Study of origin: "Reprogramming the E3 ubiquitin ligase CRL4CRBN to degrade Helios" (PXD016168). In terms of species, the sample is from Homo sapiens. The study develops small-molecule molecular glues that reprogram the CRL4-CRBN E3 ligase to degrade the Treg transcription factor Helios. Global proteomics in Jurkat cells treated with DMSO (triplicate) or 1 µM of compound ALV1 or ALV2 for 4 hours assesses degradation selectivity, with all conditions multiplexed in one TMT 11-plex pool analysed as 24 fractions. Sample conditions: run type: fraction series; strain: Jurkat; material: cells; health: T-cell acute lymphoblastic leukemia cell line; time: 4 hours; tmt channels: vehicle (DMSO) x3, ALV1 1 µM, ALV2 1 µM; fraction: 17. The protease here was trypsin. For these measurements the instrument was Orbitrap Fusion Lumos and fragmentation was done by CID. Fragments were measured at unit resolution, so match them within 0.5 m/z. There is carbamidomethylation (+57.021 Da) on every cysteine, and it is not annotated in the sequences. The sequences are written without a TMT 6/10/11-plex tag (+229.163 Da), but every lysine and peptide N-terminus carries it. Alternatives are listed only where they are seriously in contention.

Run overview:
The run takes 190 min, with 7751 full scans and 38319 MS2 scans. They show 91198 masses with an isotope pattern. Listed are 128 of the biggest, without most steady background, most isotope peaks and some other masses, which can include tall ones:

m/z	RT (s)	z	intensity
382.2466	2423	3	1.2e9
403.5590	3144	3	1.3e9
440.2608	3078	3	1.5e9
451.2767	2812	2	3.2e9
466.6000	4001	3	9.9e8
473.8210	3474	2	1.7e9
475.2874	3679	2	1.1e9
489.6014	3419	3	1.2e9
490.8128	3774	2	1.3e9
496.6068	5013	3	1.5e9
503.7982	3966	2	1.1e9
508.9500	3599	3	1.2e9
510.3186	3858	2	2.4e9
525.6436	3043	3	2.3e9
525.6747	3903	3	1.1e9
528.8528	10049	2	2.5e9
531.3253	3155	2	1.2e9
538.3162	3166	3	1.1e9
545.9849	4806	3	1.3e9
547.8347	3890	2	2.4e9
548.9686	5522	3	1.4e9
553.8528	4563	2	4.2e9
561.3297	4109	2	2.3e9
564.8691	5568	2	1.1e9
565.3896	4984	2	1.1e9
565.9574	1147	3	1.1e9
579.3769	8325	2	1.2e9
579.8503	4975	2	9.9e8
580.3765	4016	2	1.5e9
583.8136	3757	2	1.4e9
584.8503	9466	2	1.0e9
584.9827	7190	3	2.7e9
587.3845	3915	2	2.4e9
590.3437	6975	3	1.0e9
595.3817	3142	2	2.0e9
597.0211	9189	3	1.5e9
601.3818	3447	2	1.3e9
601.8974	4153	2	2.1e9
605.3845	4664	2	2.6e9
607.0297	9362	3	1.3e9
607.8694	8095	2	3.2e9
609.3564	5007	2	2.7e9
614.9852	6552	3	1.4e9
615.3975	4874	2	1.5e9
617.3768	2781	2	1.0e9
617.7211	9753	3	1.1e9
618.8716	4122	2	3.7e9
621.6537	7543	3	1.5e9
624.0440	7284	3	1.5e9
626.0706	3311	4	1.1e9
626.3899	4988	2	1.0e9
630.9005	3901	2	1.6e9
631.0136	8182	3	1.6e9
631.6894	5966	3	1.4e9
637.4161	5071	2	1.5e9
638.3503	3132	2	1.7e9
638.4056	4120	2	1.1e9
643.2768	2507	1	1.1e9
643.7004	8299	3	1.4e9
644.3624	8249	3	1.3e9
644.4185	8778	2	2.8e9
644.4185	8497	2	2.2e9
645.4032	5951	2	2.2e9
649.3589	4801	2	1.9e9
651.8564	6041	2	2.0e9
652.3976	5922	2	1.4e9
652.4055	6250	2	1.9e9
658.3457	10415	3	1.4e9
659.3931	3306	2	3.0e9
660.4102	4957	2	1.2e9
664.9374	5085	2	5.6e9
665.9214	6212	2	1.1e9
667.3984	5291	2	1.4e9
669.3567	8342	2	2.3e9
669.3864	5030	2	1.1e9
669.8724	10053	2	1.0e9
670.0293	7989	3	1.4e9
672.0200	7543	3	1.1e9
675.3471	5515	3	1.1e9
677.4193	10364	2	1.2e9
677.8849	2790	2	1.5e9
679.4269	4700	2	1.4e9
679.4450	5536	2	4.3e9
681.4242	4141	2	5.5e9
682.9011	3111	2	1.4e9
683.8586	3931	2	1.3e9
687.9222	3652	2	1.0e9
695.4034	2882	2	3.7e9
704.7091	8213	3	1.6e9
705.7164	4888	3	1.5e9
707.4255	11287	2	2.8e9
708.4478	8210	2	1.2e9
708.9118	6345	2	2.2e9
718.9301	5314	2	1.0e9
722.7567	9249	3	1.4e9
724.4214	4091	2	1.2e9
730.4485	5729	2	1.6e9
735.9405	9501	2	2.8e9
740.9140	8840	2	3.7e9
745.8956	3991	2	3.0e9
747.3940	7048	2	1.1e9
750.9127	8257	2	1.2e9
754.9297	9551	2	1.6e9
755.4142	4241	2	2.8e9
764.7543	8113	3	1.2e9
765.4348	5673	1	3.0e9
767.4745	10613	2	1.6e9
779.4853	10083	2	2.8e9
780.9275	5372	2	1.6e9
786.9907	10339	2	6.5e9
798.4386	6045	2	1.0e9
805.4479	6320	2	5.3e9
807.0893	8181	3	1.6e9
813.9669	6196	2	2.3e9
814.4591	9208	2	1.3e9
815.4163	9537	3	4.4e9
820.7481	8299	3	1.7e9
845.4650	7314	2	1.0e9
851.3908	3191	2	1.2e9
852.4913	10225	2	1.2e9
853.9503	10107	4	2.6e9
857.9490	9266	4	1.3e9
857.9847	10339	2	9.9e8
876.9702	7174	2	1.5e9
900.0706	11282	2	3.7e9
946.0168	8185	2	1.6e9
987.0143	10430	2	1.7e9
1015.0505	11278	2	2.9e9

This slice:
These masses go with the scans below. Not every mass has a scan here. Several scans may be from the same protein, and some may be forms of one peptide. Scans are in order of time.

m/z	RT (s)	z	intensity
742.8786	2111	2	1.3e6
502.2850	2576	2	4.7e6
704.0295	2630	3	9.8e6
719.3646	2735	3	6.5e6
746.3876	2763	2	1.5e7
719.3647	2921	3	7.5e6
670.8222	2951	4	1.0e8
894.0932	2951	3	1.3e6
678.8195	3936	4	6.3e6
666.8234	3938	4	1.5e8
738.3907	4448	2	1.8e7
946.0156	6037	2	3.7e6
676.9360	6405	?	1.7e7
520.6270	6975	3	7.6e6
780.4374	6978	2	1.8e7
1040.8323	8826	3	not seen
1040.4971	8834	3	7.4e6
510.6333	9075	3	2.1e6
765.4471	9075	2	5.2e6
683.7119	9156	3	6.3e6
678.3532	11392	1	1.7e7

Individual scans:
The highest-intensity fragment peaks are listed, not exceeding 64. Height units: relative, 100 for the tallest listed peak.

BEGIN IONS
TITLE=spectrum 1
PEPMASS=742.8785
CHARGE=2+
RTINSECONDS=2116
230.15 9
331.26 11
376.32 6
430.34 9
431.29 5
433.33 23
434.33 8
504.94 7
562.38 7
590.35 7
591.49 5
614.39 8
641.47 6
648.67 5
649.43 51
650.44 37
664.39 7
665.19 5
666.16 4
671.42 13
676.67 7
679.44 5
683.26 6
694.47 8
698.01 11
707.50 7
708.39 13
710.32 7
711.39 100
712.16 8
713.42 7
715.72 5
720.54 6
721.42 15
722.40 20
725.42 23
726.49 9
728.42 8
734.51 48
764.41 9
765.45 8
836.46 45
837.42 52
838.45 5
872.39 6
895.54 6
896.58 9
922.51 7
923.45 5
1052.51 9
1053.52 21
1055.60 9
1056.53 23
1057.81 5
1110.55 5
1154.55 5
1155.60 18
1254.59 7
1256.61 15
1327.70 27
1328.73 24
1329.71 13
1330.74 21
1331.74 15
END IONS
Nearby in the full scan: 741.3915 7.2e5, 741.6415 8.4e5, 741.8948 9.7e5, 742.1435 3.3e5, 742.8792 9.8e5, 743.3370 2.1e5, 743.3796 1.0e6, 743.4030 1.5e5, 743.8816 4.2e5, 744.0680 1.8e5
Ion assignments: y1+ = 376.32, y2+ = 433.33, y4+ = 649.43, y5+ = 764.41, y7+ = 1055.60, y8+ = 1154.55, b1+ = 331.26, b2+ = 430.34, b3+ = 590.35, b4+ = 721.42, b5+ = 836.46, b6+ = 923.45, b7+ = 1052.51, y2+ isotope = 434.33
Best match: TVCMDSEGK
Certainty: 99%
Source protein: Regulator of chromosome condensation (RCC1, P18754)

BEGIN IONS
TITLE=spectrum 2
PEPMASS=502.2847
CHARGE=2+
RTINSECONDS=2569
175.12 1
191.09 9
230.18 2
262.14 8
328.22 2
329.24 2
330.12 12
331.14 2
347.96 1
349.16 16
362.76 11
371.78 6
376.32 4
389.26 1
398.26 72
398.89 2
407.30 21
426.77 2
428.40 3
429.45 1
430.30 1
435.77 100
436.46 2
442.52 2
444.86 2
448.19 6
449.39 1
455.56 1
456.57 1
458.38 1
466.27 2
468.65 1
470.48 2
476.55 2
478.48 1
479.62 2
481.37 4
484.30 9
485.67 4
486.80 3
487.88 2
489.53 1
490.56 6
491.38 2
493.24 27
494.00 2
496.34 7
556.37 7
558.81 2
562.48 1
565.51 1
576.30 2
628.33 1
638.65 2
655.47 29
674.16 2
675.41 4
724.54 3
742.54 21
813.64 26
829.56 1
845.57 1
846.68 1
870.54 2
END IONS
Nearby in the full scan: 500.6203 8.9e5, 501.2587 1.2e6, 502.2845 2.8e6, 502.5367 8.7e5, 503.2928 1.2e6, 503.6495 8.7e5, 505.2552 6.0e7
Ion assignments: y2+ = 191.09, y3+ = 262.14, y4+ = 349.16, y5+ = 448.19, y6+ = 576.30, y7+ = 675.41, b2+ = 428.40, b3+ = 556.37, b4+ = 655.47, b5+ = 742.54, b6+ = 813.64, b7+ = 870.54, b5-H2O+ = 724.54, precursor-H2O++ = 493.24, y5+ isotope = 449.39
Best match: VVQVSAGD
Certainty: 99%
Source protein: Regulator of chromosome condensation (RCC1, P18754)

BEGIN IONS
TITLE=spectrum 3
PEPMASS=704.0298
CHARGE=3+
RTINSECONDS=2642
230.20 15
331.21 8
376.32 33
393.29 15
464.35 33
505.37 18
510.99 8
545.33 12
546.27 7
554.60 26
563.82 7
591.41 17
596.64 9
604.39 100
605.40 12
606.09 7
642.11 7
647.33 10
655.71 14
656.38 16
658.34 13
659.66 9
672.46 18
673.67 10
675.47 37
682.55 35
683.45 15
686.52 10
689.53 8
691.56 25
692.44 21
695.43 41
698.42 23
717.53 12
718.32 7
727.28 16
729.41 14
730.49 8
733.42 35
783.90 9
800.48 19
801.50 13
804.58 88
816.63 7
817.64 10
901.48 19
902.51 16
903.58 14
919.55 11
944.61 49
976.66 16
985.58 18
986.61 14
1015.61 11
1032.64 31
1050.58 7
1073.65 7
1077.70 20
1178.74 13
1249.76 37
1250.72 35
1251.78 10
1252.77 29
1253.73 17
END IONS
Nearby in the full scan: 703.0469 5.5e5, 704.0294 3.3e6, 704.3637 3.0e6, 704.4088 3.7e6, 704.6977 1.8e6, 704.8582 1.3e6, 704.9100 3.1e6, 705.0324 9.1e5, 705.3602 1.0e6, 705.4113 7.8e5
Ion assignments: y5+ = 545.33, y6+ = 658.34, y7+ = 729.41, y8+ = 800.48, y9+ = 901.48, y11+++ = 376.32, b8+ = 985.58, b12++ = 691.56, b13++ = 727.28, b14++ = 783.90, b12-H2O++ = 682.55, b11++ or b4+ = 655.71, precursor-H2O+++ = 698.42, y7+ isotope = 730.49, b8+ isotope = 986.61
Best match: VVQVSAGDSHTAALTDD(-h2o)GR
Certainty: 15%
Competing matches: VVQVSAGDSHTAALTD(-h2o)DGR 15%; VVQVSAGDSHTAALT(-h2o)DDGR 10%; another sequence or form 60%
Source protein: Regulator of chromosome condensation (RCC1, P18754), if the peptide is right

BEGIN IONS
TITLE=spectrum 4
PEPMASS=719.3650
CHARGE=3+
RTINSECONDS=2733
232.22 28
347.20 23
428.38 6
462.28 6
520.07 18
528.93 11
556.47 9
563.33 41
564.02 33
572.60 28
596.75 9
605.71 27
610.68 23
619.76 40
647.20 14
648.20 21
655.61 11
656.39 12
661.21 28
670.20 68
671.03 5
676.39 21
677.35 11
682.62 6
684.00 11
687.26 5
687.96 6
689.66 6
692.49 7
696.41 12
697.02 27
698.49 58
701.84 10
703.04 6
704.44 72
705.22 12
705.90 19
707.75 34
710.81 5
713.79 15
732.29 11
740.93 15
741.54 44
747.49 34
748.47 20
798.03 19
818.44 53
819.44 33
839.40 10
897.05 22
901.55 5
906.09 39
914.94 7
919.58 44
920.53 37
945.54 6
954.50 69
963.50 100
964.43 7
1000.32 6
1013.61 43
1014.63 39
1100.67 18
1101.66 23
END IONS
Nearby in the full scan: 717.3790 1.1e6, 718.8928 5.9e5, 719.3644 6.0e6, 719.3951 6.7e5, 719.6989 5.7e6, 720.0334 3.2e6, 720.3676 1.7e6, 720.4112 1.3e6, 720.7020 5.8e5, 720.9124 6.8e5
Compared with scan 2, the neutral mass is about 1152.52 Da heavier. Shared peaks include scan 2's b2+, b3+ and b4+.
Ion assignments: y2+ = 232.22, y3+ = 347.20, y4+ = 462.28, y5+ = 563.33, y6+ = 676.39, y7+ = 747.49, y8+ = 818.44, y9+ = 919.58, y10++ = 528.93, y11++ = 572.60, b2+ = 428.38, b3+ = 556.47, b4+ = 655.61, b8+ = 1013.61, b9+ = 1100.67, b10++ = 619.76, b11++ = 670.20, b13++ = 740.93, y9-H2O+ = 901.55, y10-H2O++ = 520.07, b12-H2O++ = 696.41, precursor-H2O+++ = 713.79, y6+ isotope = 677.35, y7+ isotope = 748.47, y8+ isotope = 819.44
Best match: VVQVS(fo)AGDSHTAALTDDGR
Certainty: 55%
Competing matches: VVQVSAGDS(fo)HTAALTDDGR 10%; another sequence or form 35%
Source protein: Regulator of chromosome condensation (RCC1, P18754), if the peptide is right

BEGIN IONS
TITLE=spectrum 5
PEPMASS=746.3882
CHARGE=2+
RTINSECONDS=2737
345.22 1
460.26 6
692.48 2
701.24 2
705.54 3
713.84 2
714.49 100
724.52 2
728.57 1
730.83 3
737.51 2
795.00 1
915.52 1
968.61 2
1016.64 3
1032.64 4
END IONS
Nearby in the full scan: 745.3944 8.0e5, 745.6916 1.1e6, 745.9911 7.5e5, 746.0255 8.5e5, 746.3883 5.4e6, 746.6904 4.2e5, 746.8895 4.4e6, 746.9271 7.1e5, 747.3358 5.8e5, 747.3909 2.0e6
Ion assignments: y9+ = 1032.64, b1+ = 345.22, b2+ = 460.26, b6+ = 915.52, b7+ = 1016.64, precursor-H2O++ = 737.51
Best match: DDQLTLTPM(ox)GR
Certainty: 90%
Source protein: ATP-dependent RNA helicase DHX33 (DHX33, Q9H6R0)

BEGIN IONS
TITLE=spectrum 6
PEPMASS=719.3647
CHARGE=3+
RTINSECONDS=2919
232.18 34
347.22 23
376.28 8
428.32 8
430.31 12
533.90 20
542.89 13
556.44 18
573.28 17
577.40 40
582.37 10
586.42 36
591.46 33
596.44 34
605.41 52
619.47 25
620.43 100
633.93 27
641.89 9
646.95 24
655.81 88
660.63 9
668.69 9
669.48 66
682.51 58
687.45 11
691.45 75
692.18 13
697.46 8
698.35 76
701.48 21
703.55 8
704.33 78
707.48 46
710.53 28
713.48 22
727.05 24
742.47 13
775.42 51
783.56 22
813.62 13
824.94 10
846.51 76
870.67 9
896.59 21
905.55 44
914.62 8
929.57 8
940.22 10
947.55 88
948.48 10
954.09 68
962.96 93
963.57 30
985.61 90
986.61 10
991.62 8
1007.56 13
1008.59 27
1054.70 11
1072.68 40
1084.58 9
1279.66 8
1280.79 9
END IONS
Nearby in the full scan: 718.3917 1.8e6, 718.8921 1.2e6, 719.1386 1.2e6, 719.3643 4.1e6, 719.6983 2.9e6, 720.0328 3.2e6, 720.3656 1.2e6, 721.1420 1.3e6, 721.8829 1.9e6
Compared with scan 2, the neutral mass is about 1152.52 Da heavier. Shared peaks include scan 2's b2+, b3+, b6+ and b7+.
Ion assignments: y2+ = 232.18, y3+ = 347.22, y5+ = 591.46, y6+ = 704.33, y7+ = 775.42, y8+ = 846.51, y9+ = 947.55, y10+ = 1084.58, y10++ = 542.89, y11++ = 586.42, y18++ = 914.62, b2+ = 428.32, b3+ = 556.44, b6+ = 813.62, b7+ = 870.67, b8+ = 985.61, b9+ = 1072.68, b10++ = 605.41, b11++ = 655.81, b12++ = 691.45, b13++ = 727.05, b14++ = 783.56, b16++ = 905.55, b17++ = 962.96, b18++ = 991.62, y5-H2O+ = 573.28, y6-NH3+ = 687.45, y9-H2O+ = 929.57, y10-H2O++ = 533.90, b9-H2O+ = 1054.70, b10-H2O++ = 596.44, b11-H2O++ = 646.95, b12-H2O++ = 682.51, b16-H2O++ = 896.59, b17-H2O++ = 954.09, y17+++ or y11-H2O++ = 577.40, b5+ or y15-H2O++ = 742.47, precursor-H2O+++ = 713.48, y9+ isotope = 948.48, b8+ isotope = 986.61
Best match: VVQVSAGDSHTAALT(fo)DDGR
Certainty: 90%
Source protein: Regulator of chromosome condensation (RCC1, P18754)

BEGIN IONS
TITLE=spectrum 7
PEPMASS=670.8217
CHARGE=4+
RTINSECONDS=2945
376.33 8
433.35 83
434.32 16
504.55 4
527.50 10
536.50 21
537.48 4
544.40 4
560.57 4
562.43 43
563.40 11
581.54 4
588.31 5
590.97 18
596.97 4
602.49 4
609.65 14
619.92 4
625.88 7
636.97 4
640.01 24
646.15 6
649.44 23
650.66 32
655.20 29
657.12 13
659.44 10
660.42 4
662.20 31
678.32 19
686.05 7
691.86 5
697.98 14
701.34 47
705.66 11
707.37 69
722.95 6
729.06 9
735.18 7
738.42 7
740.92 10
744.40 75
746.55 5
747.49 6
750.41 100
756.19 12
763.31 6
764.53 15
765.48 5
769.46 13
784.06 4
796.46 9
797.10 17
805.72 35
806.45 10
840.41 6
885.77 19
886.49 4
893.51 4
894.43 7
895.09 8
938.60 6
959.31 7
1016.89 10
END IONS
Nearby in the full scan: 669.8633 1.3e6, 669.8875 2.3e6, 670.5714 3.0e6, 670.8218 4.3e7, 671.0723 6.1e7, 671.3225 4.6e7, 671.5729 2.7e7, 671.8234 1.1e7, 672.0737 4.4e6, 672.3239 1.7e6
Compared with scan 1, the neutral mass is about 1195.52 Da heavier. The peaks in common include scan 1's y1+, y2+, y4+ and y5+.
Ion assignments: y1+ = 376.33, y2+ = 433.35, y3+ = 562.43, y4+ = 649.44, y5+ = 764.53, y7++ = 536.50, b3+ = 602.49, b4+ = 659.44, b5+ = 806.45, b11++ = 705.66, b12++ = 756.19, b13++ = 805.72, b15+++ = 640.01, b16++ = 1016.89, b16+++ = 678.32, b17+++ = 707.37, b18+++ = 750.41, b19+++ = 769.46, y3-H2O+ = 544.40, y5-H2O+ = 746.55, b13-H2O++ = 796.46, b14+++ or y14-H2O+++ = 590.97, y2+ isotope = 434.32, y3+ isotope = 563.40, b4+ isotope = 660.42, y5+ isotope = 765.48
Best match: SWVGFSGGQHHTVCM(ox)DSEGK
Certainty: 99%
Source protein: Regulator of chromosome condensation (RCC1, P18754)

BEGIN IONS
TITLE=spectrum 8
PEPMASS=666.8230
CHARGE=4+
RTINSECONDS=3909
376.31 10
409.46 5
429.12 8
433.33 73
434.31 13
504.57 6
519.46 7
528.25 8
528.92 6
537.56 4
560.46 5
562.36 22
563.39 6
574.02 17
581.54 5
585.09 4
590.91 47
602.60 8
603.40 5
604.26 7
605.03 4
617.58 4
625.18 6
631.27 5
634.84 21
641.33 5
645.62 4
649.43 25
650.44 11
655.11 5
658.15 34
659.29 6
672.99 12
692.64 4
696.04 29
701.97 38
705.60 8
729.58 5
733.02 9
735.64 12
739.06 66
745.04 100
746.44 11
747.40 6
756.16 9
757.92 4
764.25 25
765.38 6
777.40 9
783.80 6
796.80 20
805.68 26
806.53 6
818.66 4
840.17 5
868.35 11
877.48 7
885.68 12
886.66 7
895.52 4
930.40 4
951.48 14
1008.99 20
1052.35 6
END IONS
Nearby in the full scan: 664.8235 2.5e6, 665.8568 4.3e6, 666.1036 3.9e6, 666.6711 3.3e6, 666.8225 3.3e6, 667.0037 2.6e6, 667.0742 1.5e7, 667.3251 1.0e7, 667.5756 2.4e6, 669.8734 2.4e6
Relative to scan 7, this peptide measures about 15.99 Da lighter. The peaks in common include that scan's b11++, b12++, b13++, y1+, y2+, y3+ and y4+. Moved by the same mass, divided by the ion's charge: scan 7's b16+++ to 672.99, b17+++ to 701.97, b18+++ to 745.04, y7++ to 528.25.
Ion assignments: y1+ = 376.31, y2+ = 433.33, y3+ = 562.36, y4+ = 649.43, y6+ = 895.52, y7++ = 528.25, b11++ = 705.60, b12++ = 756.16, b13++ = 805.68, b14++ = 885.68, b14+++ = 590.91, b16+++ = 672.99, b17+++ = 701.97, b18+++ = 745.04, y5-H2O+ = 746.44, y2+ isotope = 434.31, y3+ isotope = 563.39, y4+ isotope = 650.44
Best match: SWVGFSGGQHHTVCMDSEGK
Certainty: 99%
Source protein: Regulator of chromosome condensation (RCC1, P18754)

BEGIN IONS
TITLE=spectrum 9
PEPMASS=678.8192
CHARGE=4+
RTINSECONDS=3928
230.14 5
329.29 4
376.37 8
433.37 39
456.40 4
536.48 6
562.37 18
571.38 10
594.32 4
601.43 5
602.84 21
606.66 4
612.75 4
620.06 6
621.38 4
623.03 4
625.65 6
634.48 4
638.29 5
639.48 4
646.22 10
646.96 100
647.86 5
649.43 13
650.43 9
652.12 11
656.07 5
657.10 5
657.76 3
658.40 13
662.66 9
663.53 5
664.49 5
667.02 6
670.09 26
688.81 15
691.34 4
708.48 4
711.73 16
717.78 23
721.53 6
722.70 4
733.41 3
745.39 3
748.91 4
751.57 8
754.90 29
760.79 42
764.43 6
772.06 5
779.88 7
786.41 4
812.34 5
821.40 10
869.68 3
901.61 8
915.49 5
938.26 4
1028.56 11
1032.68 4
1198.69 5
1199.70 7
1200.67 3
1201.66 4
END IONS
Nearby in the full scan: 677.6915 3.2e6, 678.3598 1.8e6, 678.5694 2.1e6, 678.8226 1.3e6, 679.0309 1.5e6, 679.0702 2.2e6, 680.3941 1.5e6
Compared with scan 7, this peptide measures about 31.99 Da heavier. The peaks in common include scan 7's y1+, y2+, y3+, y4+ and y5+. Moved by the same mass, divided by the ion's charge: that scan's b3+ to 634.48, b4+ to 691.34, b11++ to 721.53, b12++ to 772.06, b13++ to 821.40.
Ion assignments: y1+ = 376.37, y2+ = 433.37, y3+ = 562.37, y4+ = 649.43, y5+ = 764.43, y15++ = 938.26, y19++ = 1198.69, b3+ = 634.48, b4+ = 691.34, b11++ = 721.53, b12++ = 772.06, b13++ = 821.40, b14++ = 901.61, b16++ = 1032.68, b16+++ = 688.81, b17+++ = 717.78, b18+++ = 760.79
Best match: SW(diox)VGFSGGQHHTVCM(ox)DSEGK
Certainty: 85%
Competing matches: another sequence or form 15%
Source protein: Regulator of chromosome condensation (RCC1, P18754)

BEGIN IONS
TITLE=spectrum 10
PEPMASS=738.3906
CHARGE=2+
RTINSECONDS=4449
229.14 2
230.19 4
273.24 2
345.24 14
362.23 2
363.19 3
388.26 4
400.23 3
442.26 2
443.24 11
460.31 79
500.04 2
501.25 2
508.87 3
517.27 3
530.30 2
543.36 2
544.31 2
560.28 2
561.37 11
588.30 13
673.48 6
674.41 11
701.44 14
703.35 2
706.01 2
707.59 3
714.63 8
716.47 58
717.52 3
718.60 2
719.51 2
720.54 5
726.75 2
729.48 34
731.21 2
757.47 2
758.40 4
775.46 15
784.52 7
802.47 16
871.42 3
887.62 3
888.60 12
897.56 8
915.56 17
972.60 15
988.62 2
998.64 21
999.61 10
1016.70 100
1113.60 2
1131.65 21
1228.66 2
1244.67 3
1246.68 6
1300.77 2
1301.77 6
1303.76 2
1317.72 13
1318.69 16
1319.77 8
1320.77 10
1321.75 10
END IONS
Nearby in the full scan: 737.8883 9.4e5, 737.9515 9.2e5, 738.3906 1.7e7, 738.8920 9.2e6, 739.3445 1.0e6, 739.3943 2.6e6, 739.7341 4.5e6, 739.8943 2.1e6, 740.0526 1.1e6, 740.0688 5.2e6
Relative to scan 5, this peptide measures about 16.00 Da lighter. The peaks in common include scan 5's b1+ and b6+. Shifted by that mass: that scan's y9+ to 1016.70.
Ion assignments: y3+ = 363.19, y5+ = 561.37, y6+ = 674.41, y7+ = 775.46, y7++ = 388.26, y8+ = 888.60, y9+ = 1016.70, y9++ = 508.87, y10+ = 1131.65, b1+ = 345.24, b3+ = 588.30, b4+ = 701.44, b5+ = 802.47, b6+ = 915.56, b9+ = 1244.67, b10+ = 1301.77, y5-H2O+ = 543.36, y7-H2O+ = 757.47, y7-NH3+ = 758.40, b5-H2O+ = 784.52, b6-H2O+ = 897.56, a4+ = 673.48, a6+ = 887.62, y4-NH3+ or b2-NH3+ = 443.24, y4+ or b2+ = 460.31, b7-H2O+ or y9-H2O+ = 998.64, precursor-H2O++ = 729.48
Best match: DDQLTLTPMGR
Certainty: 99%
Source protein: ATP-dependent RNA helicase DHX33 (DHX33, Q9H6R0)

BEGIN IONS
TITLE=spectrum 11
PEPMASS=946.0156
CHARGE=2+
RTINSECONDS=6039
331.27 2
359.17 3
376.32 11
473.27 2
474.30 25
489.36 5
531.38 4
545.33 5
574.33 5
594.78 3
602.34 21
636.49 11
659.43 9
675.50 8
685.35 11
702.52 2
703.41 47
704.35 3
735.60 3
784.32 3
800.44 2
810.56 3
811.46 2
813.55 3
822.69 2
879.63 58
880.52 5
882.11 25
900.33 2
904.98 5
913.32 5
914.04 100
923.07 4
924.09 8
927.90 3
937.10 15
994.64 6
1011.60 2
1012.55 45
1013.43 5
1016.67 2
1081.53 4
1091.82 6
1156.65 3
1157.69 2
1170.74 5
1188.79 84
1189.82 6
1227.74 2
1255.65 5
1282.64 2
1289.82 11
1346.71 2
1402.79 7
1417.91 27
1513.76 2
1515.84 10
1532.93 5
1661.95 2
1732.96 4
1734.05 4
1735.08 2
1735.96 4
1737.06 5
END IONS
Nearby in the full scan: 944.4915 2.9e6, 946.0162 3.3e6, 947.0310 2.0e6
Ion assignments: y1+ = 376.32, y2+ = 489.36, y3+ = 636.49, y4+ = 735.60, y5+ = 822.69, y6+ = 879.63, y7+ = 994.64, y8+ = 1091.82, y9+ = 1188.79, y10+ = 1289.82, y12+ = 1417.91, y13+ = 1532.93, b2+ = 474.30, b3+ = 531.38, b4+ = 602.34, b5+ = 703.41, b6+ = 800.44, b8+ = 1012.55, b10+ = 1156.65, b11+ = 1255.65, b12+ = 1402.79, b13+ = 1515.84, y9-H2O+ = 1170.74, b5-H2O+ = 685.35, a1+ = 331.27, a4+ = 574.33, a5+ = 675.50, a11+ = 1227.74, precursor-H2O++ = 937.10, b5+ isotope = 704.35, b8+ isotope = 1013.43, b10+ isotope = 1157.69, y9+ isotope = 1189.82
Best match: EDGATPPDGSVFIK
Certainty: 99%
Source protein: Tetratricopeptide repeat protein 33 (TTC33, Q6PID6)

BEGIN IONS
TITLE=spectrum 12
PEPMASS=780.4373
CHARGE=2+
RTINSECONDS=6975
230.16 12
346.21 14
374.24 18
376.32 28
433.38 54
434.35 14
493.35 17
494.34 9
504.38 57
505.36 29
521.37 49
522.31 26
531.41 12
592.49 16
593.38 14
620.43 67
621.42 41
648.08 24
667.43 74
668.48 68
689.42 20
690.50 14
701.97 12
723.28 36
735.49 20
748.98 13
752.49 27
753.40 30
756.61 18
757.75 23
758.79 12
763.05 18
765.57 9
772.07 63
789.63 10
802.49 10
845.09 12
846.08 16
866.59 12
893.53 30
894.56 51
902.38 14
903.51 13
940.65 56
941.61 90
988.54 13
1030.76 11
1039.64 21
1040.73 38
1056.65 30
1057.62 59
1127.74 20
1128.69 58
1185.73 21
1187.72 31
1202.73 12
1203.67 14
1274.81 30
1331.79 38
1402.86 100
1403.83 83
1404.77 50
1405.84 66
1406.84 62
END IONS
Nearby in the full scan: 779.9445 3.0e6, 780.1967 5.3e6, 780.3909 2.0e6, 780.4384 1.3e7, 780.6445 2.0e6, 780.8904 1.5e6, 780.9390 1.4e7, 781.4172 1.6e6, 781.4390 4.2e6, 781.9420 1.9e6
Ion assignments: y1+ = 376.32, y2+ = 433.38, y3+ = 504.38, y4+ = 667.43, y6+ = 940.65, y7+ = 1039.64, b2+ = 374.24, b3+ = 521.37, b4+ = 620.43, b6+ = 893.53, b7+ = 1056.65, b8+ = 1127.74, a2+ = 346.21, a3+ = 493.35, a4+ = 592.49, a5+ = 752.49, y2+ isotope = 434.35
Best match: GSFVCIYAGK
Certainty: 99%
Source protein: Histone-lysine N-methyltransferase SETDB1 (SETDB1, Q15047)

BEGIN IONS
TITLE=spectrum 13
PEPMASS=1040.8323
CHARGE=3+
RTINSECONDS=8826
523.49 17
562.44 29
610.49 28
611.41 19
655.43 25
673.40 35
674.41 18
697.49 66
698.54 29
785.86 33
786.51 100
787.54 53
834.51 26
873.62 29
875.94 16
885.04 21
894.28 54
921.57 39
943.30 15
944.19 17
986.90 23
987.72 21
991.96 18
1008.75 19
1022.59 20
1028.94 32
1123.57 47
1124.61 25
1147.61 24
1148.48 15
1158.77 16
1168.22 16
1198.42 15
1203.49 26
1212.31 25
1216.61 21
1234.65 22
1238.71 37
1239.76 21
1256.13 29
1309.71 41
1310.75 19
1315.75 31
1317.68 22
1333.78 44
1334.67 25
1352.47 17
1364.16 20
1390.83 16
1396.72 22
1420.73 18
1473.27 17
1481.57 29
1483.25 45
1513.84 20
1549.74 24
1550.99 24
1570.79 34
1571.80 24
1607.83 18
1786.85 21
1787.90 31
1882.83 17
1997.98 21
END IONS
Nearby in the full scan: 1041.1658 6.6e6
Ion assignments: y2+ = 523.49, y3+ = 610.49, y4+ = 697.49, y5+ = 834.51, y6+ = 921.57, y8+ = 1123.57, y8++ = 562.44, y9+ = 1238.71, y10+ = 1309.71, y12+ = 1513.84, y13+ = 1570.79, y13++ = 785.86, y15+ = 1786.85, y15++ = 894.28, y17++ = 986.90, b4+ = 673.40, b5+ = 786.51, b6+ = 873.62, b8+ = 1147.61, b9+ = 1234.65, b10+ = 1333.78, b11+ = 1420.73, b12+ = 1549.74, b21++ = 1212.31, y15-H2O++ = 885.04, y20-H2O++ = 1158.77, b9-H2O+ = 1216.61, b10-H2O+ = 1315.75, b4-H2O+ or y10++ = 655.43, b4+ isotope = 674.41, y4+ isotope = 698.54, b5+ isotope = 787.54, y8+ isotope = 1124.61, b8+ isotope = 1148.48, y9+ isotope = 1239.76, y10+ isotope = 1310.75, b10+ isotope = 1334.67, y13+ isotope = 1571.80
Best match: VASWLSCNSVSEGGFADSDSHSSFK picked at isotope +1
Certainty: 95%
Source protein: Histone-lysine N-methyltransferase SETDB1 (SETDB1, Q15047)

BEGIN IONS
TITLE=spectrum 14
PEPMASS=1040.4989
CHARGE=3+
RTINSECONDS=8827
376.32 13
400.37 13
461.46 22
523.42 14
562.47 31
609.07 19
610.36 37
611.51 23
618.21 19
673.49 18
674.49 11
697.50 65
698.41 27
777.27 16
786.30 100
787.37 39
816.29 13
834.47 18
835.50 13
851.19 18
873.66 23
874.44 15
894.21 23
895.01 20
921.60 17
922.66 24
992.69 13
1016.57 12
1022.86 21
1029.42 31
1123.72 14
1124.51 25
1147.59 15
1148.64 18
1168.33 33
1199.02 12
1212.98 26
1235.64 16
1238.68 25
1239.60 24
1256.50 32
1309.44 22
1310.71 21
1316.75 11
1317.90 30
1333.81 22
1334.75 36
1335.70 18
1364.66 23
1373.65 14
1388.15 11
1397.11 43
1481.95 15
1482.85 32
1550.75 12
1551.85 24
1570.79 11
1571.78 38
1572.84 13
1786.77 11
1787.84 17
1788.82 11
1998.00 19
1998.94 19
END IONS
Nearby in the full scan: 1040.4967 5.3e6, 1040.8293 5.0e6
Ion assignments: y1+ = 376.32, y2+ = 523.42, y3+ = 610.36, y4+ = 697.50, y5+ = 834.47, y6+ = 921.60, y6++ = 461.46, y8+ = 1123.72, y8++ = 562.47, y9+ = 1238.68, y10+ = 1309.44, y13+ = 1570.79, y15+ = 1786.77, y15++ = 894.21, b2+ = 400.37, b4+ = 673.49, b6+ = 873.66, b8+ = 1147.59, b10+ = 1333.81, b10-NH3+ = 1316.75, y13++ or b5+ = 786.30, y4+ isotope = 698.41, y9+ isotope = 1239.60
Best match: VASWLSCNSVSEGGFADSDSHSSFK
Certainty: 99%
Source protein: Histone-lysine N-methyltransferase SETDB1 (SETDB1, Q15047)

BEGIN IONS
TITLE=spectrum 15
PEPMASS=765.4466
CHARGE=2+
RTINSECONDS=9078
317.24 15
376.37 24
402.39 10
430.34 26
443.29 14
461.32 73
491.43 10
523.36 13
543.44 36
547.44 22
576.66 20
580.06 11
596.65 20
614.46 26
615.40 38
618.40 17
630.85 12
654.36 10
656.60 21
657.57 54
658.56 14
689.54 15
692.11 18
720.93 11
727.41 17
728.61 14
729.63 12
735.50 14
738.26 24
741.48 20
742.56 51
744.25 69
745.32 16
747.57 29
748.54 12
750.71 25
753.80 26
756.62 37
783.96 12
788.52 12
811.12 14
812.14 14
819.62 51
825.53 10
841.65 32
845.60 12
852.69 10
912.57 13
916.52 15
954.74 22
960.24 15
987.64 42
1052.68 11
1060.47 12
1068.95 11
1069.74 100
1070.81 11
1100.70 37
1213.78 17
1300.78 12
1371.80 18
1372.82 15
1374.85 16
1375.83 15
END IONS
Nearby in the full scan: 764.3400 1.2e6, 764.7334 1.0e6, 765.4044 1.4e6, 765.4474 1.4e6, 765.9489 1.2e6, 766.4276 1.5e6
Ion assignments: y4+ = 461.32, y6+ = 689.54, y7+ = 788.52, y8+ = 916.52, y9+ = 987.64, y10+ = 1100.70, y11+ = 1213.78, b1+ = 317.24, b2+ = 430.34, b3+ = 543.44, b4+ = 614.46, b5+ = 742.56, b6+ = 841.65, b7+ = 954.74, b8+ = 1069.74, y4-H2O+ = 443.29, b8-NH3+ = 1052.68, a2+ = 402.39, precursor-H2O++ = 756.62, b8+ isotope = 1070.81
Best match: SILAQVLDQSAR
Certainty: 99%
Source protein: Programmed cell death protein 5 (PDCD5, O14737)

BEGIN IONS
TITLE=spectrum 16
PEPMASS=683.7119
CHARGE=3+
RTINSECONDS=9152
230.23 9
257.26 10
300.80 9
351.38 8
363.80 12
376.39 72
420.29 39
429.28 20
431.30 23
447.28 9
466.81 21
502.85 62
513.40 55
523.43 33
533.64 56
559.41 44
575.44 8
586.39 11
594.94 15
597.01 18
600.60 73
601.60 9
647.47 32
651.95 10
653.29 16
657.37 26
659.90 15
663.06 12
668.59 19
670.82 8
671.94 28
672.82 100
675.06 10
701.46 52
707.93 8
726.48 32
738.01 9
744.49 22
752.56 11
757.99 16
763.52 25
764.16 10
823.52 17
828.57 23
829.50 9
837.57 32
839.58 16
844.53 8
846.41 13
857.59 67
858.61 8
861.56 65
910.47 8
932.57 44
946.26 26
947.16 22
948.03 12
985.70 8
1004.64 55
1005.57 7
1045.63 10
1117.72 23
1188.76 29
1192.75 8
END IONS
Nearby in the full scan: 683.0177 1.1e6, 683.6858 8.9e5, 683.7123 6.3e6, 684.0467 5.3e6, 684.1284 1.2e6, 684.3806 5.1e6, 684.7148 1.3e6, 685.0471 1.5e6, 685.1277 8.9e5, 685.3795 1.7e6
Ion assignments: y1+ = 376.39, y2+ = 513.40, y2++ = 257.26, y3+ = 600.60, y3++ = 300.80, y4+ = 701.46, y4++ = 351.38, y5+ = 861.56, y5++ = 431.30, y6+ = 932.57, y6++ = 466.81, y7+ = 1045.63, y7++ = 523.43, y8+ = 1192.75, y8++ = 597.01, y9++ = 653.29, b3+ = 586.39, b4+ = 657.37, b5+ = 744.49, b6+ = 857.59, b7+ = 1004.64, b7++ = 502.85, b8+ = 1117.72, b8++ = 559.41, b9+ = 1188.76, b9++ = 594.94, b10++ = 675.06, b13++ = 837.57, b5-H2O+ = 726.48, b6-H2O+ = 839.58, b13-H2O++ = 828.57, y3+ isotope = 601.60, b6+ isotope = 858.61, b7+ isotope = 1005.57
Best match: DQLASIFLACTSHK
Certainty: 99%
Source protein: Probable ATP-dependent RNA helicase DDX52 (DDX52, Q9Y2R4)

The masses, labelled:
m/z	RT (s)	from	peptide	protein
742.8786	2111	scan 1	TVCMDSEGK	RCC1
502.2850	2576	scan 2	VVQVSAGD	RCC1
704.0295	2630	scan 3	VVQVSAGDSHTAALTDD(-h2o)GR (only a guess)	RCC1, if the peptide is right
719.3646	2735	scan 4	VVQVS(fo)AGDSHTAALTDDGR (uncertain)	RCC1, if the peptide is right
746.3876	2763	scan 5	DDQLTLTPM(ox)GR	DHX33
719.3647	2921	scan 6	VVQVSAGDSHTAALT(fo)DDGR	RCC1
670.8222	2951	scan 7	SWVGFSGGQHHTVCM(ox)DSEGK	RCC1
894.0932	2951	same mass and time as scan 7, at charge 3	SWVGFSGGQHHTVCM(ox)DSEGK	RCC1
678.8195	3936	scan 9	SW(diox)VGFSGGQHHTVCM(ox)DSEGK	RCC1
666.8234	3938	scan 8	SWVGFSGGQHHTVCMDSEGK	RCC1
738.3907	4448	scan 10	DDQLTLTPMGR	DHX33
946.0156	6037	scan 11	EDGATPPDGSVFIK	TTC33
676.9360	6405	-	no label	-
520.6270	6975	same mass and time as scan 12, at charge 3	GSFVCIYAGK	SETDB1
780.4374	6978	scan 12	GSFVCIYAGK	SETDB1
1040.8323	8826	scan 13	VASWLSCNSVSEGGFADSDSHSSFK picked at isotope +1	SETDB1
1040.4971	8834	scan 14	VASWLSCNSVSEGGFADSDSHSSFK	SETDB1
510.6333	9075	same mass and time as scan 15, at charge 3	SILAQVLDQSAR	PDCD5
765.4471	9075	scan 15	SILAQVLDQSAR	PDCD5
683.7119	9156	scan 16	DQLASIFLACTSHK	DDX52
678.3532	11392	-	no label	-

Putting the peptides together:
- Scans 1, 2, 6, 7, 8 and 9: 4 peptides of Regulator of chromosome condensation (RCC1, P18754). These scans cover residues 121-139 and 295-314 of its 421 residues. Scans 3 and 4 may belong here too.
- Scans 12, 13 and 14: 2 peptides of Histone-lysine N-methyltransferase SETDB1 (SETDB1, Q15047). These scans cover residues 826-835 and 981-1005 of its 1291 residues.